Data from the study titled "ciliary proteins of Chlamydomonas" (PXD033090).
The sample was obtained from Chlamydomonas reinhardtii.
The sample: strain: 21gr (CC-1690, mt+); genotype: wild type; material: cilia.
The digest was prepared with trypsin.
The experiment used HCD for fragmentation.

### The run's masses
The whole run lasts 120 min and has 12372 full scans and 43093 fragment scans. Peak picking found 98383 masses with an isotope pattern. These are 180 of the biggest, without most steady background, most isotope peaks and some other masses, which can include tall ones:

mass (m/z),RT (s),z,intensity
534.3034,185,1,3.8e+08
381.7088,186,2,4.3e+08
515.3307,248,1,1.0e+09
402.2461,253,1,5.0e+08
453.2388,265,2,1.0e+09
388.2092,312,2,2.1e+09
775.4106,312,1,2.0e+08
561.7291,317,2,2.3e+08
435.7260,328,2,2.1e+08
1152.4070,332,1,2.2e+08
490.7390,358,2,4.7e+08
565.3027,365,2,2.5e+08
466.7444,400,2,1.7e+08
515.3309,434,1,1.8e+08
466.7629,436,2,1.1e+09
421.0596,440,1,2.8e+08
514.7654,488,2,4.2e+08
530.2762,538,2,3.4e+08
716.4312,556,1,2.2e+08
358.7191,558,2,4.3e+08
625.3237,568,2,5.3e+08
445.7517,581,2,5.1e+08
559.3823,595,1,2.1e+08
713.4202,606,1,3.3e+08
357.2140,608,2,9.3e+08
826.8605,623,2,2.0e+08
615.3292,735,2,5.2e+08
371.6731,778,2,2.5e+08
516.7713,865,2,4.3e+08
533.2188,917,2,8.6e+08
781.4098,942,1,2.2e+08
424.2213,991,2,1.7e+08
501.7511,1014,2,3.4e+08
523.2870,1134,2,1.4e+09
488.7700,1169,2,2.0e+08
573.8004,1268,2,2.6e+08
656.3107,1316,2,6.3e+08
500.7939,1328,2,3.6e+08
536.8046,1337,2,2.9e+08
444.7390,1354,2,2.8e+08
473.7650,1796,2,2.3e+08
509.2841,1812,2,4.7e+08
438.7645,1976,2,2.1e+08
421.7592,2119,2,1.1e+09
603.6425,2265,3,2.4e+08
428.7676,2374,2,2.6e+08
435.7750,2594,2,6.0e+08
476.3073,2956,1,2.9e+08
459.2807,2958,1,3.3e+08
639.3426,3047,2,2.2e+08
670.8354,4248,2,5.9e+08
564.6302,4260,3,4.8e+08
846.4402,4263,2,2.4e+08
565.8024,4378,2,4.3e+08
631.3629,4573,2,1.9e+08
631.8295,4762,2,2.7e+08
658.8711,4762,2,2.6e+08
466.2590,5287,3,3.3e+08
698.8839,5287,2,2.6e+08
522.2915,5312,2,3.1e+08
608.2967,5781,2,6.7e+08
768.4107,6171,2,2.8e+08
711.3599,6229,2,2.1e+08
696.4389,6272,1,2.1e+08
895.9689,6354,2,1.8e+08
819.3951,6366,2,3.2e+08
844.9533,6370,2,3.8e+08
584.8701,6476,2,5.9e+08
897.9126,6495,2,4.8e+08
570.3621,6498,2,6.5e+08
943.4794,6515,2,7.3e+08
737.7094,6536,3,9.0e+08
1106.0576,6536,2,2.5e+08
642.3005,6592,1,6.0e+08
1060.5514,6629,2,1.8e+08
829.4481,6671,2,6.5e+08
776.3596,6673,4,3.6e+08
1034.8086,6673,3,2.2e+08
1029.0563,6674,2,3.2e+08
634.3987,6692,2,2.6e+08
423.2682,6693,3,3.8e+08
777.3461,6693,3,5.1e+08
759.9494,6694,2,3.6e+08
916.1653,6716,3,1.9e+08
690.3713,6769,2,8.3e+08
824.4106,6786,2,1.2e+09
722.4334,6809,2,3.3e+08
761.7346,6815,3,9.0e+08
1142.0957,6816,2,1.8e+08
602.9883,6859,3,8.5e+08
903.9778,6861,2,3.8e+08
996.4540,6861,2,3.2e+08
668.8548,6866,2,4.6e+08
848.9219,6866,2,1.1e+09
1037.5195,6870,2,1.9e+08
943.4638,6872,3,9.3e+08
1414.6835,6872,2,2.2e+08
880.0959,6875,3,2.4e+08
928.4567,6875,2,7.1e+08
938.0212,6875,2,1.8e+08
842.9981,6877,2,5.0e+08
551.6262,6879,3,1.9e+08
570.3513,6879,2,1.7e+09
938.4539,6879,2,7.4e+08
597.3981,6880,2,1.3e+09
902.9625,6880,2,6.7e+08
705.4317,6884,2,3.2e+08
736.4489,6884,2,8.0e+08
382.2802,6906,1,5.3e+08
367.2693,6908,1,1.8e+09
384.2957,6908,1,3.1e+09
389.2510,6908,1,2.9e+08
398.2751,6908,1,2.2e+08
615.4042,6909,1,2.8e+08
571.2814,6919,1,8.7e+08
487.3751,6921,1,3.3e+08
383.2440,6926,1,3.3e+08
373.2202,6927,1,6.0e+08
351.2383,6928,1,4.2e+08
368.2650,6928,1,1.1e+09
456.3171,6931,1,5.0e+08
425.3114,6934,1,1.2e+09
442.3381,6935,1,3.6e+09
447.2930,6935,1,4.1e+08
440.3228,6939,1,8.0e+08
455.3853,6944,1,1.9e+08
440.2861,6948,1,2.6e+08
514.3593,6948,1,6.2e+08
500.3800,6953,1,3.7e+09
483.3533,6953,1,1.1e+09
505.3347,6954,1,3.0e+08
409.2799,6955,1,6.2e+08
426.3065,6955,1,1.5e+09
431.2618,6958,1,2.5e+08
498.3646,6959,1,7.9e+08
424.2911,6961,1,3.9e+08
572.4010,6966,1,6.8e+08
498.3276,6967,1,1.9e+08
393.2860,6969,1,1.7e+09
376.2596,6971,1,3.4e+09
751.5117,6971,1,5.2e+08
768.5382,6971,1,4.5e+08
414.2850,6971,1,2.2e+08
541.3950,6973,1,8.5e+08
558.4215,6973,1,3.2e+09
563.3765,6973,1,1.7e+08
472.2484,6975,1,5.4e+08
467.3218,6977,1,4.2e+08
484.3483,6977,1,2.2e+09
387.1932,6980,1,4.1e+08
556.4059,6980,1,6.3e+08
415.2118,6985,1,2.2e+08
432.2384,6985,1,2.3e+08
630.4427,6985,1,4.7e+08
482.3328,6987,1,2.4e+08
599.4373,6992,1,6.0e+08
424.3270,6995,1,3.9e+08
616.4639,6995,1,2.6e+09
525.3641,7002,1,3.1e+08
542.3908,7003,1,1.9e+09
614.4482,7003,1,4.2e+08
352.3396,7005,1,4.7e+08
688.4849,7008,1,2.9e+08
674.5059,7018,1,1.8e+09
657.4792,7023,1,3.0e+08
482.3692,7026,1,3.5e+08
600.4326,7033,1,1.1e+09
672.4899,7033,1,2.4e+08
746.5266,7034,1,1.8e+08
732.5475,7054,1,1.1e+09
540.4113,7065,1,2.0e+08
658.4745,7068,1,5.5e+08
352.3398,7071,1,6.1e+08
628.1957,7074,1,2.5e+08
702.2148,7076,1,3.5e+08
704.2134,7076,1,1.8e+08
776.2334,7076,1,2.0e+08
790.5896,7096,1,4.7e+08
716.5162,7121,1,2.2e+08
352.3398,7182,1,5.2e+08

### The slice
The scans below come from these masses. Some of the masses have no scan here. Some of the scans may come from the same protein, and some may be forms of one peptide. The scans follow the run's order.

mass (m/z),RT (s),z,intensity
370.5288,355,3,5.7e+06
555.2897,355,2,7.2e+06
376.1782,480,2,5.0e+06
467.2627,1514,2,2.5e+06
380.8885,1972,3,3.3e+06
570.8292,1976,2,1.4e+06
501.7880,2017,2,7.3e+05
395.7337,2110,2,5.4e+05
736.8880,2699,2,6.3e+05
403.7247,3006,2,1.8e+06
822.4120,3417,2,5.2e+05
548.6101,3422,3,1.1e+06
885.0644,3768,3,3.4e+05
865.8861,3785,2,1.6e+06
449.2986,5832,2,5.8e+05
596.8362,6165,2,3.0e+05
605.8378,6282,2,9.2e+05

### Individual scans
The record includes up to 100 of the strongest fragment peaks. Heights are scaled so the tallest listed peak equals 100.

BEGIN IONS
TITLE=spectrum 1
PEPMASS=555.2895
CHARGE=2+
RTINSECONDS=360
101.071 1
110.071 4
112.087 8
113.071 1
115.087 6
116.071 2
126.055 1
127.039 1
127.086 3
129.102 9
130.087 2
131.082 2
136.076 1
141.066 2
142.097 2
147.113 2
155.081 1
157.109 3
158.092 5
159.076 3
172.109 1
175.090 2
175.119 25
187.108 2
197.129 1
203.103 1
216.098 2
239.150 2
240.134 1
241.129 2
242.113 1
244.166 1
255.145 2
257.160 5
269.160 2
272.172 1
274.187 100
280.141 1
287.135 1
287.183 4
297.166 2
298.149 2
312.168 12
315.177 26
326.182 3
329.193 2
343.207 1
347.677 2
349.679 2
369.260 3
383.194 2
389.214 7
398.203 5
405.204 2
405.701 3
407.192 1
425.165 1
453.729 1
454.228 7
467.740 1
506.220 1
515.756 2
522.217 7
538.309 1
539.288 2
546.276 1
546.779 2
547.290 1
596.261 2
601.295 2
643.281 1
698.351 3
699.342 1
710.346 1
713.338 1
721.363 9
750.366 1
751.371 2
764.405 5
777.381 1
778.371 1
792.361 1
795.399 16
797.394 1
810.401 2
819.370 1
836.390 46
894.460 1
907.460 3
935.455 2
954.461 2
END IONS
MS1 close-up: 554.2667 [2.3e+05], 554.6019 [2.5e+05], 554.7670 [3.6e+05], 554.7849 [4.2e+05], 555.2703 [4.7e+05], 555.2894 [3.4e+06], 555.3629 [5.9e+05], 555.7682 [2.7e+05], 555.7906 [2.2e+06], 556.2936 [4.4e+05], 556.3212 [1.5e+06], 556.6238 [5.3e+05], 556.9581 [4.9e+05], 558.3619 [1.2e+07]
Ions assigned:
175.119  y1 +R
274.187  y2 +V
389.214  y3 +D
601.295  y5 +PD
698.351  y6 +P
349.679  y6^2
795.399  y7 +P
398.203  y7^2
159.076  b2 +GT
315.177  b3 +R
255.145  b5^2 +PP
721.363  b7 +PD
836.390  b8 +D
935.455  b9 +V
157.109  y1-18
158.092  y1-17
257.160  y2-17
778.371  y7-17
467.740  y8-17^2
141.066  b2-18
297.166  b3-18
298.149  b3-17
819.370  b8-17
131.082  a2
287.183  a3
907.460  a9
546.779  parent-17^2
407.192  PPPD internal
425.165  PPDD internal
522.217  PPPDD internal
112.087  imm(R-17)
Sequence: GTRPPPDDVR
Est. probability: 99%
Source protein: Uncharacterized protein (CHLRE_12g511750v5, A8IKV8)

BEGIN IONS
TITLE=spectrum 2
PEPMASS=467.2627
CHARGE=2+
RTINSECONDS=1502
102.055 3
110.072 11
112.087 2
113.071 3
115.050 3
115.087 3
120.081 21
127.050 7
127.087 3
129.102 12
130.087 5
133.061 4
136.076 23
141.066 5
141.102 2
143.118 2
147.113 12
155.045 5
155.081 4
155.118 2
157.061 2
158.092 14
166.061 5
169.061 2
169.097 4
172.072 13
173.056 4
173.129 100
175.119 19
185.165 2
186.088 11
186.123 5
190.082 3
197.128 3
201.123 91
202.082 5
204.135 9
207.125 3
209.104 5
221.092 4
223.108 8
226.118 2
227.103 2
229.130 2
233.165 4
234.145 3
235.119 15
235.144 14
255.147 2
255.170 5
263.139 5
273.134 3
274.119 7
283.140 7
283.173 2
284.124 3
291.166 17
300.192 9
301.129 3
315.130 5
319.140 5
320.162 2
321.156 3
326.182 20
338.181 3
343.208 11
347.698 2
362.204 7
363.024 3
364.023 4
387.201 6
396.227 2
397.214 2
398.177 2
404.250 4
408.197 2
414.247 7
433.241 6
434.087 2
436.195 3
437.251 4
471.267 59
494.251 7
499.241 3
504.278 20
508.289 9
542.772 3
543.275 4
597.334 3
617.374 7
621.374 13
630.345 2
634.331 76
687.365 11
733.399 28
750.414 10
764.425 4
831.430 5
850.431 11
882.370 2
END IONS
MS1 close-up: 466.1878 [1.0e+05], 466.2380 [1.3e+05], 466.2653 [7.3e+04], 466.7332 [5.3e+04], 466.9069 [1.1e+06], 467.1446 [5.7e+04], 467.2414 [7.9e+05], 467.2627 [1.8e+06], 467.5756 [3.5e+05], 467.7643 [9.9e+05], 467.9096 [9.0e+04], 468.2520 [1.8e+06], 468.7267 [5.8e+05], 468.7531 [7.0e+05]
Ions assigned:
175.119  y1 +R
343.208  y3 +PA
414.247  y4 +A
471.267  y5 +G
634.331  y6 +Y
733.399  y7 +V
201.123  b2 +SL
300.192  b3 +V
158.092  y1-17
229.130  y2-17
326.182  y3-17
173.129  a2
141.102  AP-28 internal
169.097  AP internal
221.092  YG internal
226.118  GAP internal
235.144  VY-28 internal
263.139  VY internal
320.162  VYG internal
433.241  LVYG internal
112.087  imm(R-17)
136.076  imm(Y)
Sequence: SLVYGAPAR
Est. probability: 99%
Source protein: Uncharacterized protein (CHLRE_12g511750v5, A8IKV8)
Probably mixed in: LSNPHYGPEISGK, charge 3, m/z 466.91; its peaks: y1 147.113, y2 204.135, y3 291.166, y4 404.250, y6 630.345, y7 687.365, y8 850.431

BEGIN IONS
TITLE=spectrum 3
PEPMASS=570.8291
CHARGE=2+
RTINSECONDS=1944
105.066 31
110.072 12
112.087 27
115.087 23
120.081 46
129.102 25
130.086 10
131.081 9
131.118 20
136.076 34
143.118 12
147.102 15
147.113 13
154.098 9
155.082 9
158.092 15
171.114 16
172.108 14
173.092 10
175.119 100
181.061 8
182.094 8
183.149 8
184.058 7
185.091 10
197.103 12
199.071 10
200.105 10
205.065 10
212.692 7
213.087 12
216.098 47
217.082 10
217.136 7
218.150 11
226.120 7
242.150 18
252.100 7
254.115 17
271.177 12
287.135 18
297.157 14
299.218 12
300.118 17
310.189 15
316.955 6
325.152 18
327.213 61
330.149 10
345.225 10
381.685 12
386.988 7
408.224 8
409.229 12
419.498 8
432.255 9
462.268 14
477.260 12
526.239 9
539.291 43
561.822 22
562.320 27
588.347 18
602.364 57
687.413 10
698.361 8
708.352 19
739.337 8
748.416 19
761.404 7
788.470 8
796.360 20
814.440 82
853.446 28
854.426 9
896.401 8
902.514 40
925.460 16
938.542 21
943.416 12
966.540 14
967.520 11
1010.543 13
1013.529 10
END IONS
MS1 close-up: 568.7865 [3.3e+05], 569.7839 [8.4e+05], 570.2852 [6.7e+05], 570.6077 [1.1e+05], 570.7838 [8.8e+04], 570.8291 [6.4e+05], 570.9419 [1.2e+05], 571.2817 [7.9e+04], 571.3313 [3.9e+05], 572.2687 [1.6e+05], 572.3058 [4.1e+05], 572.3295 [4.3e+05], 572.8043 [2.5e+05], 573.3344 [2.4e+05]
Ions assigned:
175.119  y1 +R
345.225  y3 +GL
432.255  y4 +S
602.364  y6 +GI
814.440  y8 +PD
171.114  b2 +LG
327.213  b3 +R
539.291  b5 +PD
853.446  b9
966.540  b10 +L
158.092  y1-17
271.177  y2-17
477.260  y9-17^2
1010.543  y10-17
310.189  b3-17
143.118  a2
299.218  a3
938.542  a10
561.822  parent-18^2
562.320  parent-17^2
112.087  imm(R-17)
Sequence: LGRPDGISGLR
Est. probability: 99%
Source protein: Uncharacterized protein (CHLRE_12g511750v5, A8IKV8)

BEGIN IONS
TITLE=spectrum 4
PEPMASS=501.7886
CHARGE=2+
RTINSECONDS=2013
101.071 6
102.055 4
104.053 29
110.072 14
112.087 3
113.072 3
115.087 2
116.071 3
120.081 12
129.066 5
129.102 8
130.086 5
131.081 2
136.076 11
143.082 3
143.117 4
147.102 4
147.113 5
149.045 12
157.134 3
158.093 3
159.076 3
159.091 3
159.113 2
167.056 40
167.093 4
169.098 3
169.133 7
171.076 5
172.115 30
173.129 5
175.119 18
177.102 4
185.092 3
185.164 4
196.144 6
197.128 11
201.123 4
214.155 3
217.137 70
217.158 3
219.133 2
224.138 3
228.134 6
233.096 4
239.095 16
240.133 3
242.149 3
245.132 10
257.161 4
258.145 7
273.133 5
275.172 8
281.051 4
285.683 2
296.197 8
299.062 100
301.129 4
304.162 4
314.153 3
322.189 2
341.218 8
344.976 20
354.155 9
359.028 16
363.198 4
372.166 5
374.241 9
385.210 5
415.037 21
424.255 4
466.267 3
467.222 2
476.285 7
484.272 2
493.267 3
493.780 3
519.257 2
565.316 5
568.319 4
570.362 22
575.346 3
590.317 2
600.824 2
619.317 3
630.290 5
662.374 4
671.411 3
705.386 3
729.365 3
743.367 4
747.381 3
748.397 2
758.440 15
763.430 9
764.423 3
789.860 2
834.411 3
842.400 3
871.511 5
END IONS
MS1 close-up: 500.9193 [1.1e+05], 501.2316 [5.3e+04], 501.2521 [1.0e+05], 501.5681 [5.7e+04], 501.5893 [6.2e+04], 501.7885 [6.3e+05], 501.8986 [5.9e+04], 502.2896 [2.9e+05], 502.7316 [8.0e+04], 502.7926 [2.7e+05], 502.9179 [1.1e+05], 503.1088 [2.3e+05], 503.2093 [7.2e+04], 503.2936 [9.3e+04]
Ions assigned:
147.113  y1 +K
275.172  y2 +Q
374.241  y3 +V
570.362  y5 +PV
285.683  y5^2
671.411  y6 +T
758.440  y7 +S
871.511  y8 +L
245.132  b2 +ML
129.102  y1-18
130.086  y1-17
257.161  y2-18
258.145  y2-17
314.153  b3-18
217.137  a2
493.267  parent-17^2
296.197  PVV internal
385.210  STPV internal
424.255  PVVQ internal
101.071  imm(Q)
104.053  imm(M)
Sequence: MLSTPVVQK
Est. probability: 99%
Source protein: PAS domain-containing protein (CHLRE_10g429750v5, A0A2K3D9S2)

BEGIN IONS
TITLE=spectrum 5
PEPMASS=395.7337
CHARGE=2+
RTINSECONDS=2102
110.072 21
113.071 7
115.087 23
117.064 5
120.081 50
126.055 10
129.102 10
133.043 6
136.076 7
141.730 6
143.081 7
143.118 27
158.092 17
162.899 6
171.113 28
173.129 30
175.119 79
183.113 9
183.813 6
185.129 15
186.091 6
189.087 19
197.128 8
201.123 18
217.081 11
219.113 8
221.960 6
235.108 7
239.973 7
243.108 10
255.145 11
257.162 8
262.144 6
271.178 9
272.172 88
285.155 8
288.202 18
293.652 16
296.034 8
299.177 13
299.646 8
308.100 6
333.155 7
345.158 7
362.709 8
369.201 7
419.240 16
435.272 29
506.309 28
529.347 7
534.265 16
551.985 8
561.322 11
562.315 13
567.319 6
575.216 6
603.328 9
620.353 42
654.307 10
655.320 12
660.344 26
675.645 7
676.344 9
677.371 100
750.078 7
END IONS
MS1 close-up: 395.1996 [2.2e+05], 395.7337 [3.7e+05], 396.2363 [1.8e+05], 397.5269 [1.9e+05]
Ions assigned:
175.119  y1 +R
288.202  y2 +L
435.272  y3 +F
506.309  y4 +A
620.353  y5 +N
677.371  y6 +G
171.113  b2 +LG
285.155  b3 +N
158.092  y1-17
271.178  y2-17
603.328  y5-17
660.344  y6-17
143.118  a2
257.162  a3
219.113  AF internal
243.108  GNA internal
333.155  NAF internal
120.081  imm(F)
Sequence: LGNAFLR
Est. probability: 99%
Source protein: PAS domain-containing protein (CHLRE_10g429750v5, A0A2K3D9S2)

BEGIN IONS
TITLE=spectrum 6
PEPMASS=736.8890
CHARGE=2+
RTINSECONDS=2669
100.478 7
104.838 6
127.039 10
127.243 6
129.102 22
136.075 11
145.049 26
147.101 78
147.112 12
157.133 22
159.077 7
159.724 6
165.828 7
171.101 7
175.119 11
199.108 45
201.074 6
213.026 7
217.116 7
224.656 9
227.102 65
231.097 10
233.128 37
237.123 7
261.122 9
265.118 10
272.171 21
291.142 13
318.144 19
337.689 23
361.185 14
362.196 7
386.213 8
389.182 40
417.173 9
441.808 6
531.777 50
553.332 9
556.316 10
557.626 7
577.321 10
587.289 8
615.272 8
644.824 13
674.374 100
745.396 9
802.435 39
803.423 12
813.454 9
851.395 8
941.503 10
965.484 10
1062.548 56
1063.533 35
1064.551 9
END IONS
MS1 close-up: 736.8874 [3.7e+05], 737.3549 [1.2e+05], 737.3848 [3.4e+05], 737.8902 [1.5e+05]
Ions assigned:
175.119  y1 +R
272.171  y2 +P
577.321  y5 +PAH
674.374  y6 +P
802.435  y8 +GA
1062.548  y10 +PY
531.777  y10^2
644.824  y12^2 +PE
587.289  y11-18^2
157.133  a2
318.144  PYG internal
389.182  PYGA internal
615.272  PEPYGA internal
136.075  imm(Y)
Sequence: AIPEPYGAPPAHPR
Est. probability: 99%
Source protein: Uncharacterized protein (CHLRE_12g511750v5, A8IKV8)

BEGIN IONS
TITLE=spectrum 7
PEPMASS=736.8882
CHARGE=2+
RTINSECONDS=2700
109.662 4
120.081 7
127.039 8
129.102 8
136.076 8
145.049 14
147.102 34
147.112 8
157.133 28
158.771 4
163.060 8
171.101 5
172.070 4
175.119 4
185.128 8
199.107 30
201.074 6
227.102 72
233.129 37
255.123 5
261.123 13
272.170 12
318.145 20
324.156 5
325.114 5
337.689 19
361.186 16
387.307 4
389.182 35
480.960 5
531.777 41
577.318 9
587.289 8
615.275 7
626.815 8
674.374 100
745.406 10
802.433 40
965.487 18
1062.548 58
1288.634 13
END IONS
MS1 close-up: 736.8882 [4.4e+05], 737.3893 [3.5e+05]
Same precursor as scan 6. The peaks in common include scan 6's y1, y2, y5, y6, y8, y10 and y10^2.
Ions assigned:
175.119  y1 +R
272.170  y2 +P
577.318  y5 +PAH
674.374  y6 +P
745.406  y7 +A
802.433  y8 +G
965.487  y9 +Y
1062.548  y10 +P
531.777  y10^2
1288.634  y12 +PE
185.128  b2 +AI
587.289  y11-18^2
157.133  a2
199.107  PE-28 internal
227.102  PE internal
233.129  PY-28 internal
261.123  PY internal
318.145  PYG internal
324.156  PEP internal
389.182  PYGA internal
615.275  PEPYGA internal
136.076  imm(Y)
Sequence: AIPEPYGAPPAHPR
Est. probability: 99%
Source protein: Uncharacterized protein (CHLRE_12g511750v5, A8IKV8)

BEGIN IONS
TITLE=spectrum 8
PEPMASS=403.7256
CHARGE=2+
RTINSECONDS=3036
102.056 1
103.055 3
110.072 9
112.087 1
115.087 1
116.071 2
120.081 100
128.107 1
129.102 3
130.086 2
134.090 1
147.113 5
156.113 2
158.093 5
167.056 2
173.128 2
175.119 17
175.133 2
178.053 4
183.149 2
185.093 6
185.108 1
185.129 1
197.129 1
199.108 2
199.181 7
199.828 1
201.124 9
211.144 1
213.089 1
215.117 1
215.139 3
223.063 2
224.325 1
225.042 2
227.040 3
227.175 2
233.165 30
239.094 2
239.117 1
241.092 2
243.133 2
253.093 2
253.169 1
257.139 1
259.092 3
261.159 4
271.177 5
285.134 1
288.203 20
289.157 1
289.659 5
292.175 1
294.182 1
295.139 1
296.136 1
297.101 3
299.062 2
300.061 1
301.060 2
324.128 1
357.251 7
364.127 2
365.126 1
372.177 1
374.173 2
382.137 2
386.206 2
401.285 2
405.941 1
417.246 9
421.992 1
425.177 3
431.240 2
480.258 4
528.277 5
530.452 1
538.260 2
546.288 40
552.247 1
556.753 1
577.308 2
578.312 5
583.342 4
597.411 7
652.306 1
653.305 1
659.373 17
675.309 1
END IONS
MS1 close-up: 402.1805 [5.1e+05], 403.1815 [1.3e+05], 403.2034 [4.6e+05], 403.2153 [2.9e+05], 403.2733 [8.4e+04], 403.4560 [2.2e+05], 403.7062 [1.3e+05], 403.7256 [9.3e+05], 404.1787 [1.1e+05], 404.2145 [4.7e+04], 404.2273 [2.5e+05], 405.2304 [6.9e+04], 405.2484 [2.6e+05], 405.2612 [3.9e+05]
Ions assigned:
417.246  y4
659.373  y6 +LE
261.159  b2 +FL
546.288  b5 +EGV
528.277  b5-18
233.165  a2
215.139  LE-28 internal
243.133  LE internal
102.056  imm(E)
120.081  imm(F)
Sequence: FLEGVKN
Est. probability: 85%
Could also be: something else - 15%
Source protein: PAS domain-containing protein (CHLRE_10g429750v5, A0A2K3D9S2)

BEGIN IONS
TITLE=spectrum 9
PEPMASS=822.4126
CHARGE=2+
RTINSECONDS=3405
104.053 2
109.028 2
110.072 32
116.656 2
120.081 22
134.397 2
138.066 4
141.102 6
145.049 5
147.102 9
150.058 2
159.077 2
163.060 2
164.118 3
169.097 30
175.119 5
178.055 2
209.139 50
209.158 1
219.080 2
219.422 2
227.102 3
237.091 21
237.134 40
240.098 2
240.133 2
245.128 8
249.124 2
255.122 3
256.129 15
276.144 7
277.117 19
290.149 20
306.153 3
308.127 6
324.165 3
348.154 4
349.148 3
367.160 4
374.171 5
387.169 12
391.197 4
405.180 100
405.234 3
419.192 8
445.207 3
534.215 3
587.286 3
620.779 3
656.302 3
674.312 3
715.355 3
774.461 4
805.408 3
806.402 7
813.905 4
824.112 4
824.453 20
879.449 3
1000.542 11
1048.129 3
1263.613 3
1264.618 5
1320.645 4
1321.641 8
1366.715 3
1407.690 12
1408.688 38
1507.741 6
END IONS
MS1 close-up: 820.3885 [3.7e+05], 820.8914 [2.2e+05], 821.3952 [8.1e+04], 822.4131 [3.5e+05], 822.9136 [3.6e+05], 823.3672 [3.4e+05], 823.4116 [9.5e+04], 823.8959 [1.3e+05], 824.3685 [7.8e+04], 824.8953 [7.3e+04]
Ions assigned:
175.119  y1 +R
1263.613  y12
1320.645  y13 +G
1407.690  y14 +S
237.134  b2 +HV
324.165  b3 +S
245.128  y2-17
306.153  b3-18
374.171  b8-18^2
209.139  a2
813.905  parent-17^2
256.129  PAS internal
110.072  imm(H)
120.081  imm(F)
1264.618  y12 M+1
Sequence: HVSGPASELATQGFSR
Est. probability: 90%
Source protein: Uncharacterized protein (CHLRE_12g511750v5, A8IKV8)

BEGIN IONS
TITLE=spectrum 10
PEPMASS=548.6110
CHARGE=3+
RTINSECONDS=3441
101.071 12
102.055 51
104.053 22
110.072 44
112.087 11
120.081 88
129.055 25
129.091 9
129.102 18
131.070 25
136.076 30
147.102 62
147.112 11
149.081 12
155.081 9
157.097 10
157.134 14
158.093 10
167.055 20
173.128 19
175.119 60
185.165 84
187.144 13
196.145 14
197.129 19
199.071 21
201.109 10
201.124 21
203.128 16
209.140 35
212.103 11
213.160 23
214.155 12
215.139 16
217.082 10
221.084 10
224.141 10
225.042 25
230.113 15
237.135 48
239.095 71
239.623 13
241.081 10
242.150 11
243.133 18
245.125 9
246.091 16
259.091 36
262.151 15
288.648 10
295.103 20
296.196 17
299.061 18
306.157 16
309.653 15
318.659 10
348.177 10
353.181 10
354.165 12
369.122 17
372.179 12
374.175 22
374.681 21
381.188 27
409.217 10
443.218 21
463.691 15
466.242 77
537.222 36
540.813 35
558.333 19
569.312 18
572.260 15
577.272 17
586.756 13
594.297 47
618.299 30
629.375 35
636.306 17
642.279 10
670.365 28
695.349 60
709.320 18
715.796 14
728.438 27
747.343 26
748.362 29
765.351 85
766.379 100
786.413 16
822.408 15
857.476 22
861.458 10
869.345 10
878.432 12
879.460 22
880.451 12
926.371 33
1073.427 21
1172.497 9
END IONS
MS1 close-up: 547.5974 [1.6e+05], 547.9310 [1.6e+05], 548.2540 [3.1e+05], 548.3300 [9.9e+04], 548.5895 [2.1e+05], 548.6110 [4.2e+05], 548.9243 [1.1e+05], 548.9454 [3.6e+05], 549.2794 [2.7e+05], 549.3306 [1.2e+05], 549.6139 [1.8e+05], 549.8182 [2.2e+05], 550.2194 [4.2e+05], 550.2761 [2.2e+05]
Ions assigned:
175.119  y1 +R
262.151  y2 +S
409.217  y3 +F
466.242  y4 +G
594.297  y5 +Q
695.349  y6 +T
348.177  y6^2
766.379  y7 +A
879.460  y8 +L
237.135  b2 +HV
381.188  b4 +SG
239.623  b5^2 +P
636.306  b7 +AS
318.659  b7^2
765.351  b8 +E
878.432  b9 +L
618.299  b13^2
158.093  y1-17
245.125  y2-17
577.272  y5-17
288.648  y5-18^2
748.362  y7-18
861.458  y8-18
306.157  b3-18
309.653  b7-18^2
747.343  b8-18
374.175  b8-18^2
209.140  a2
822.408  parent^2
155.081  GP internal
199.071  SE-18 internal
212.103  TQ-18 internal
215.139  EL-28 internal
217.082  SE internal
230.113  TQ internal
243.133  EL internal
101.071  imm(Q)
102.055  imm(E)
110.072  imm(H)
112.087  imm(R-17)
120.081  imm(F)
Sequence: HVSGPASELATQGFSR
Est. probability: 99%
Source protein: Uncharacterized protein (CHLRE_12g511750v5, A8IKV8)
Probably mixed in: VLEEVFGC[+57.0215]HEHMR, charge 3, m/z 548.25; its peaks: b2 213.160, y3 443.218, y4 572.260, y5 709.320, y6 869.345, y7 926.371

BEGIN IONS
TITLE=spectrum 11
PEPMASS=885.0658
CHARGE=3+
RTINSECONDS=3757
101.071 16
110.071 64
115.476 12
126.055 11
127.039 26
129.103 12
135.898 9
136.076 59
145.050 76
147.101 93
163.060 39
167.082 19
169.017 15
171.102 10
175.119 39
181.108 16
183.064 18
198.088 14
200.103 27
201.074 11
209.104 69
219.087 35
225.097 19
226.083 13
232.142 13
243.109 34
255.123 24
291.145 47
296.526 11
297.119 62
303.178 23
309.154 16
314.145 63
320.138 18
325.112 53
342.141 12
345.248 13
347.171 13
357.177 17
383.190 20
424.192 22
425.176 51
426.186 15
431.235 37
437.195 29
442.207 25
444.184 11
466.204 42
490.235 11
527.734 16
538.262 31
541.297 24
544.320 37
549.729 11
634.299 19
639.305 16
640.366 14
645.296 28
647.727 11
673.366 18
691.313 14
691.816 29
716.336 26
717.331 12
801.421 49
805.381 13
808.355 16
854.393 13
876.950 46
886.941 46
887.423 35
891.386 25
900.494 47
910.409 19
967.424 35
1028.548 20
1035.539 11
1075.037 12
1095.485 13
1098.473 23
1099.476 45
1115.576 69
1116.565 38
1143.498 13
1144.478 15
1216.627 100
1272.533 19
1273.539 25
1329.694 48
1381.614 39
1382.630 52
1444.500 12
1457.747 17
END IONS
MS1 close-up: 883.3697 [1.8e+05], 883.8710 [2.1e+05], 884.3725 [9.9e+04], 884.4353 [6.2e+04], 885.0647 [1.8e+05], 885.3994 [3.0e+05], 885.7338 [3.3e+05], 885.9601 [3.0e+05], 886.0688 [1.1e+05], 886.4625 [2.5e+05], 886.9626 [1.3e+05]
Ions assigned:
175.119  y1 +R
232.142  y2 +G
645.296  y5 +SYY
716.336  y6 +A
910.409  y8 +GH
967.424  y9 +G
1098.473  y10 +M
549.729  y10^2
1381.614  y13 +PSV
691.313  y13^2
209.104  b2 +HA
466.204  b4 +EQ
634.299  b6 +PA
1143.498  b11
1272.533  b12 +E
314.145  y5-18^2
320.138  b3-18
225.097  b4-17^2
891.386  b9-18
527.734  b10-18^2
181.108  a2
357.177  PAST internal
101.071  imm(Q)
110.071  imm(H)
136.076  imm(Y)
1273.539  b12 M+1
Sequence: HAEQPASTSYAEPSVMGGHASYYGR
Est. probability: 99%
Source protein: Uncharacterized protein (CHLRE_12g511750v5, A8IKV8)

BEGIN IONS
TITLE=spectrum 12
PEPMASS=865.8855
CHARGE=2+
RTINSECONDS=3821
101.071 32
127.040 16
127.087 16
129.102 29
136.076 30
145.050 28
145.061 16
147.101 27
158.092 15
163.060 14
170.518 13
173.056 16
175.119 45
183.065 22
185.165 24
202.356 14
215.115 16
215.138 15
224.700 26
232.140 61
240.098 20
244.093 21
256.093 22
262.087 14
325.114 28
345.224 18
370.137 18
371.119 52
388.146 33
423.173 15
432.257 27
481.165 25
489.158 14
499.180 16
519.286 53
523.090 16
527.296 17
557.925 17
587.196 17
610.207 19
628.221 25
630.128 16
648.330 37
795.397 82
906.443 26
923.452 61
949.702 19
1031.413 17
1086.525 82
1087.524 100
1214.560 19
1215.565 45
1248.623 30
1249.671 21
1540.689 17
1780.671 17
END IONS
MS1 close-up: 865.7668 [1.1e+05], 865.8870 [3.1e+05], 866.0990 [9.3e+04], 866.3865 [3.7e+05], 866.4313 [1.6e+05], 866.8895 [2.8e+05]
Ions assigned:
175.119  y1 +R
232.140  y2 +G
345.224  y3 +L
432.257  y4 +S
519.286  y5 +S
648.330  y6 +E
795.397  y7 +F
923.452  y8 +Q
1086.525  y9 +Y
1214.560  y10 +Q
158.092  y1-17
215.115  y2-17
906.443  y8-17
256.093  b3-18
371.119  b4-18
499.180  b5-18
628.221  b6-17
145.061  SG internal
173.056  GD internal
244.093  DQ internal
388.146  SGDQ internal
101.071  imm(Q)
136.076  imm(Y)
1087.524  y9 M+1
Sequence: ESGDQQYQFESSLGR
Est. probability: 99%
Source protein: Uncharacterized protein (CHLRE_12g511750v5, A8IKV8)

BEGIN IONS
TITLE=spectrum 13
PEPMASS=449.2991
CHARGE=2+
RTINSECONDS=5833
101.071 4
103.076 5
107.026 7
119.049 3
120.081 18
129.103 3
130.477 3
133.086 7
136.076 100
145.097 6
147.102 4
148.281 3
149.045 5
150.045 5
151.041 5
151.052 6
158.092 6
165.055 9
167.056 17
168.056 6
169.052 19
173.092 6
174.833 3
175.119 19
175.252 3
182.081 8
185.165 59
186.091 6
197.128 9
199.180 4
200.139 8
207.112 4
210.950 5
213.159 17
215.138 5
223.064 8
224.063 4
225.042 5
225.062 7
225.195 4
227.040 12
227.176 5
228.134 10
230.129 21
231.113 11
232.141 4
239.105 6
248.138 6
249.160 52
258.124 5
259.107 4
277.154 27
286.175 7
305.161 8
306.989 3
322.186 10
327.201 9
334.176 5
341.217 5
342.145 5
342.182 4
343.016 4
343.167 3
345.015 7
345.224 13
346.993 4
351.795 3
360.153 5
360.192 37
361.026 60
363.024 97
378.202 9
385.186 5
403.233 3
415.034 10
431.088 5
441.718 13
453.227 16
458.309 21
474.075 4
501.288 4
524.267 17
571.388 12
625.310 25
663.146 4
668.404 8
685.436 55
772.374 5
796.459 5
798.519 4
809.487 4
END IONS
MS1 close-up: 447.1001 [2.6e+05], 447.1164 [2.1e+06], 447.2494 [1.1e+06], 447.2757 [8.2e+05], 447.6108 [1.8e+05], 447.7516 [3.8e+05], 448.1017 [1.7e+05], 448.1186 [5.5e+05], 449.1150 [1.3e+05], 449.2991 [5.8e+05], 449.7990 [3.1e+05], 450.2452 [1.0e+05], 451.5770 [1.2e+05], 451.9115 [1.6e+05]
Ions assigned:
175.119  y1 +R
232.141  y2 +G
345.224  y3 +L
458.309  y4 +L
571.388  y5 +L
685.436  y6 +N
798.519  y7 +I
213.159  b2 +VI
327.201  b3 +N
158.092  y1-17
668.404  y6-17
185.165  a2
341.217  INL internal
Sequence: VINLLLGR
Est. probability: 99%
Source protein: PAS domain-containing protein (CHLRE_10g429750v5, A0A2K3D9S2)

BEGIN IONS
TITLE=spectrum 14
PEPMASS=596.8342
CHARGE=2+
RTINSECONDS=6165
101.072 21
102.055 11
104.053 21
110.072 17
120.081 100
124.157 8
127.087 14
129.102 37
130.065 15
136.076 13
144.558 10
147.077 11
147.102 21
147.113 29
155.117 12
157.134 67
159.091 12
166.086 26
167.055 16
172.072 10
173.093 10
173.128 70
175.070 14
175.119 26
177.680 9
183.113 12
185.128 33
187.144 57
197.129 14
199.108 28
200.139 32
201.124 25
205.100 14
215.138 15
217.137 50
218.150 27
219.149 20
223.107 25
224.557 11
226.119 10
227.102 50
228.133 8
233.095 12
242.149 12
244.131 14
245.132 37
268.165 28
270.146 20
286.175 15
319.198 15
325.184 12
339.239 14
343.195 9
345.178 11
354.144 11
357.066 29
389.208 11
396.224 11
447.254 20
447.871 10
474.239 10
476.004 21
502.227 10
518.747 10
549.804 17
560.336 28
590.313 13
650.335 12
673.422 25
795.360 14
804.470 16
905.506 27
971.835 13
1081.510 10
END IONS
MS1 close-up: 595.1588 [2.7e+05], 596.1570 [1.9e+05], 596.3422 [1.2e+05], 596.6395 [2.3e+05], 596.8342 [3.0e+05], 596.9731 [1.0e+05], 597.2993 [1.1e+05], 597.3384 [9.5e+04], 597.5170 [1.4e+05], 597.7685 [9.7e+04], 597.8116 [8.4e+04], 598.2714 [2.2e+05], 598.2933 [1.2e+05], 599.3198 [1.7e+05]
Ions assigned:
147.113  y1 +K
218.150  y2 +A
319.198  y3 +T
447.254  y5 +GA
560.336  y6 +L
673.422  y7 +I
804.470  y8 +M
905.506  y9 +T
175.070  b2 +SS
389.208  b4 +IT
129.102  y1-18
200.139  y2-18
201.124  y2-17
270.146  b3-18
502.227  b5-18
147.077  a2
104.053  imm(M)
Sequence: SSITMILGATAK
Est. probability: 99%
Source protein: PAS domain-containing protein (CHLRE_10g429750v5, A0A2K3D9S2)

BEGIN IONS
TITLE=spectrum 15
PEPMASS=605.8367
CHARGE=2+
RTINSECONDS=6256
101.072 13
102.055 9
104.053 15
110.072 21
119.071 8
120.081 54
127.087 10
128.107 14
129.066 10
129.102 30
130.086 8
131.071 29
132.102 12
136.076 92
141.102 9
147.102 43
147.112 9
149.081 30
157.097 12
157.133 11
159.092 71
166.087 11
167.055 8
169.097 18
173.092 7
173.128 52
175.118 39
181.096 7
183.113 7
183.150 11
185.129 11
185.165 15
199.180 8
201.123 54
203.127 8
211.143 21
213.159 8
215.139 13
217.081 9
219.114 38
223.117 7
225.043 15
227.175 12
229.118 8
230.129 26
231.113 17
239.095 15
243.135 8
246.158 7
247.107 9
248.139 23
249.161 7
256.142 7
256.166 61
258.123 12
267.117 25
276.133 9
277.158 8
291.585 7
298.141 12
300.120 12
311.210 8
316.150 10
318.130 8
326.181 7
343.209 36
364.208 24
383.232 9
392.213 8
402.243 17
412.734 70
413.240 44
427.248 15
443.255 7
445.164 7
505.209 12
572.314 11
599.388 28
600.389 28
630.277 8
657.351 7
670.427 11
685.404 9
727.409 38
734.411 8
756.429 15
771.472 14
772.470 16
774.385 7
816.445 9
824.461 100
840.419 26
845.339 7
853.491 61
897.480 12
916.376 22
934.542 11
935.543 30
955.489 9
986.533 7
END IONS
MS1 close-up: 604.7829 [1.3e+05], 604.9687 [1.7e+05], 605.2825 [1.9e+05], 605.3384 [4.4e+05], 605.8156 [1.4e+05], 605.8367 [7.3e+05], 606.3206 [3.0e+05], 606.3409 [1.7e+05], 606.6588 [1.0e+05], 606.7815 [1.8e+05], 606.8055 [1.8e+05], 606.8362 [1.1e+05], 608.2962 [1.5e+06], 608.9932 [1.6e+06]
Ions assigned:
175.118  y1 +R
402.243  y3 +NI
727.409  y6 +PLD
364.208  y6^2
824.461  y7 +P
412.734  y7^2
157.097  b2 +VG
256.166  b3 +V
129.102  a2
104.053  imm(M)
Sequence: VGVMPPLDNIR
Est. probability: 99%
Source protein: PAS domain-containing protein (CHLRE_10g429750v5, A0A2K3D9S2)

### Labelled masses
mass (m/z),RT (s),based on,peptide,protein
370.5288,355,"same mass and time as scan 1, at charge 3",GTRPPPDDVR,Uncharacterized protein (A8IKV8)
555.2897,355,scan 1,GTRPPPDDVR,Uncharacterized protein (A8IKV8)
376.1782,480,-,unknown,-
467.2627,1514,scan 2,SLVYGAPAR,Uncharacterized protein (A8IKV8)
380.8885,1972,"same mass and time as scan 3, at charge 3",LGRPDGISGLR,Uncharacterized protein (A8IKV8)
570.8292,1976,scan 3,LGRPDGISGLR,Uncharacterized protein (A8IKV8)
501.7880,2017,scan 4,MLSTPVVQK,PAS domain-containing protein (A0A2K3D9S2)
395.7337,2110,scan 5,LGNAFLR,PAS domain-containing protein (A0A2K3D9S2)
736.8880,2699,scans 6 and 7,AIPEPYGAPPAHPR,Uncharacterized protein (A8IKV8)
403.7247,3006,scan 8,FLEGVKN,PAS domain-containing protein (A0A2K3D9S2)
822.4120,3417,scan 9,HVSGPASELATQGFSR,Uncharacterized protein (A8IKV8)
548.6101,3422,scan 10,HVSGPASELATQGFSR,Uncharacterized protein (A8IKV8)
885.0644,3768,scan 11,HAEQPASTSYAEPSVMGGHASYYGR,Uncharacterized protein (A8IKV8)
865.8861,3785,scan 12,ESGDQQYQFESSLGR,Uncharacterized protein (A8IKV8)
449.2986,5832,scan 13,VINLLLGR,PAS domain-containing protein (A0A2K3D9S2)
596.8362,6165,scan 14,SSITMILGATAK,PAS domain-containing protein (A0A2K3D9S2)
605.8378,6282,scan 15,VGVMPPLDNIR,PAS domain-containing protein (A0A2K3D9S2)

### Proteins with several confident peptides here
- Scans 1, 2, 3, 6, 7, 9, 10, 11 and 12: 7 peptides of Uncharacterized protein (CHLRE_12g511750v5, A8IKV8). These scans cover residues 43-58, 73-97, 130-153, 168-193 and 212-220 of its 287 residues.
- Scans 4, 5, 8, 13, 14 and 15: 6 peptides of PAS domain-containing protein (CHLRE_10g429750v5, A0A2K3D9S2). These scans cover residues 578-584, 914-925, 1035-1042, 1053-1063, 2167-2175 and 2322-2328 of its 2865 residues.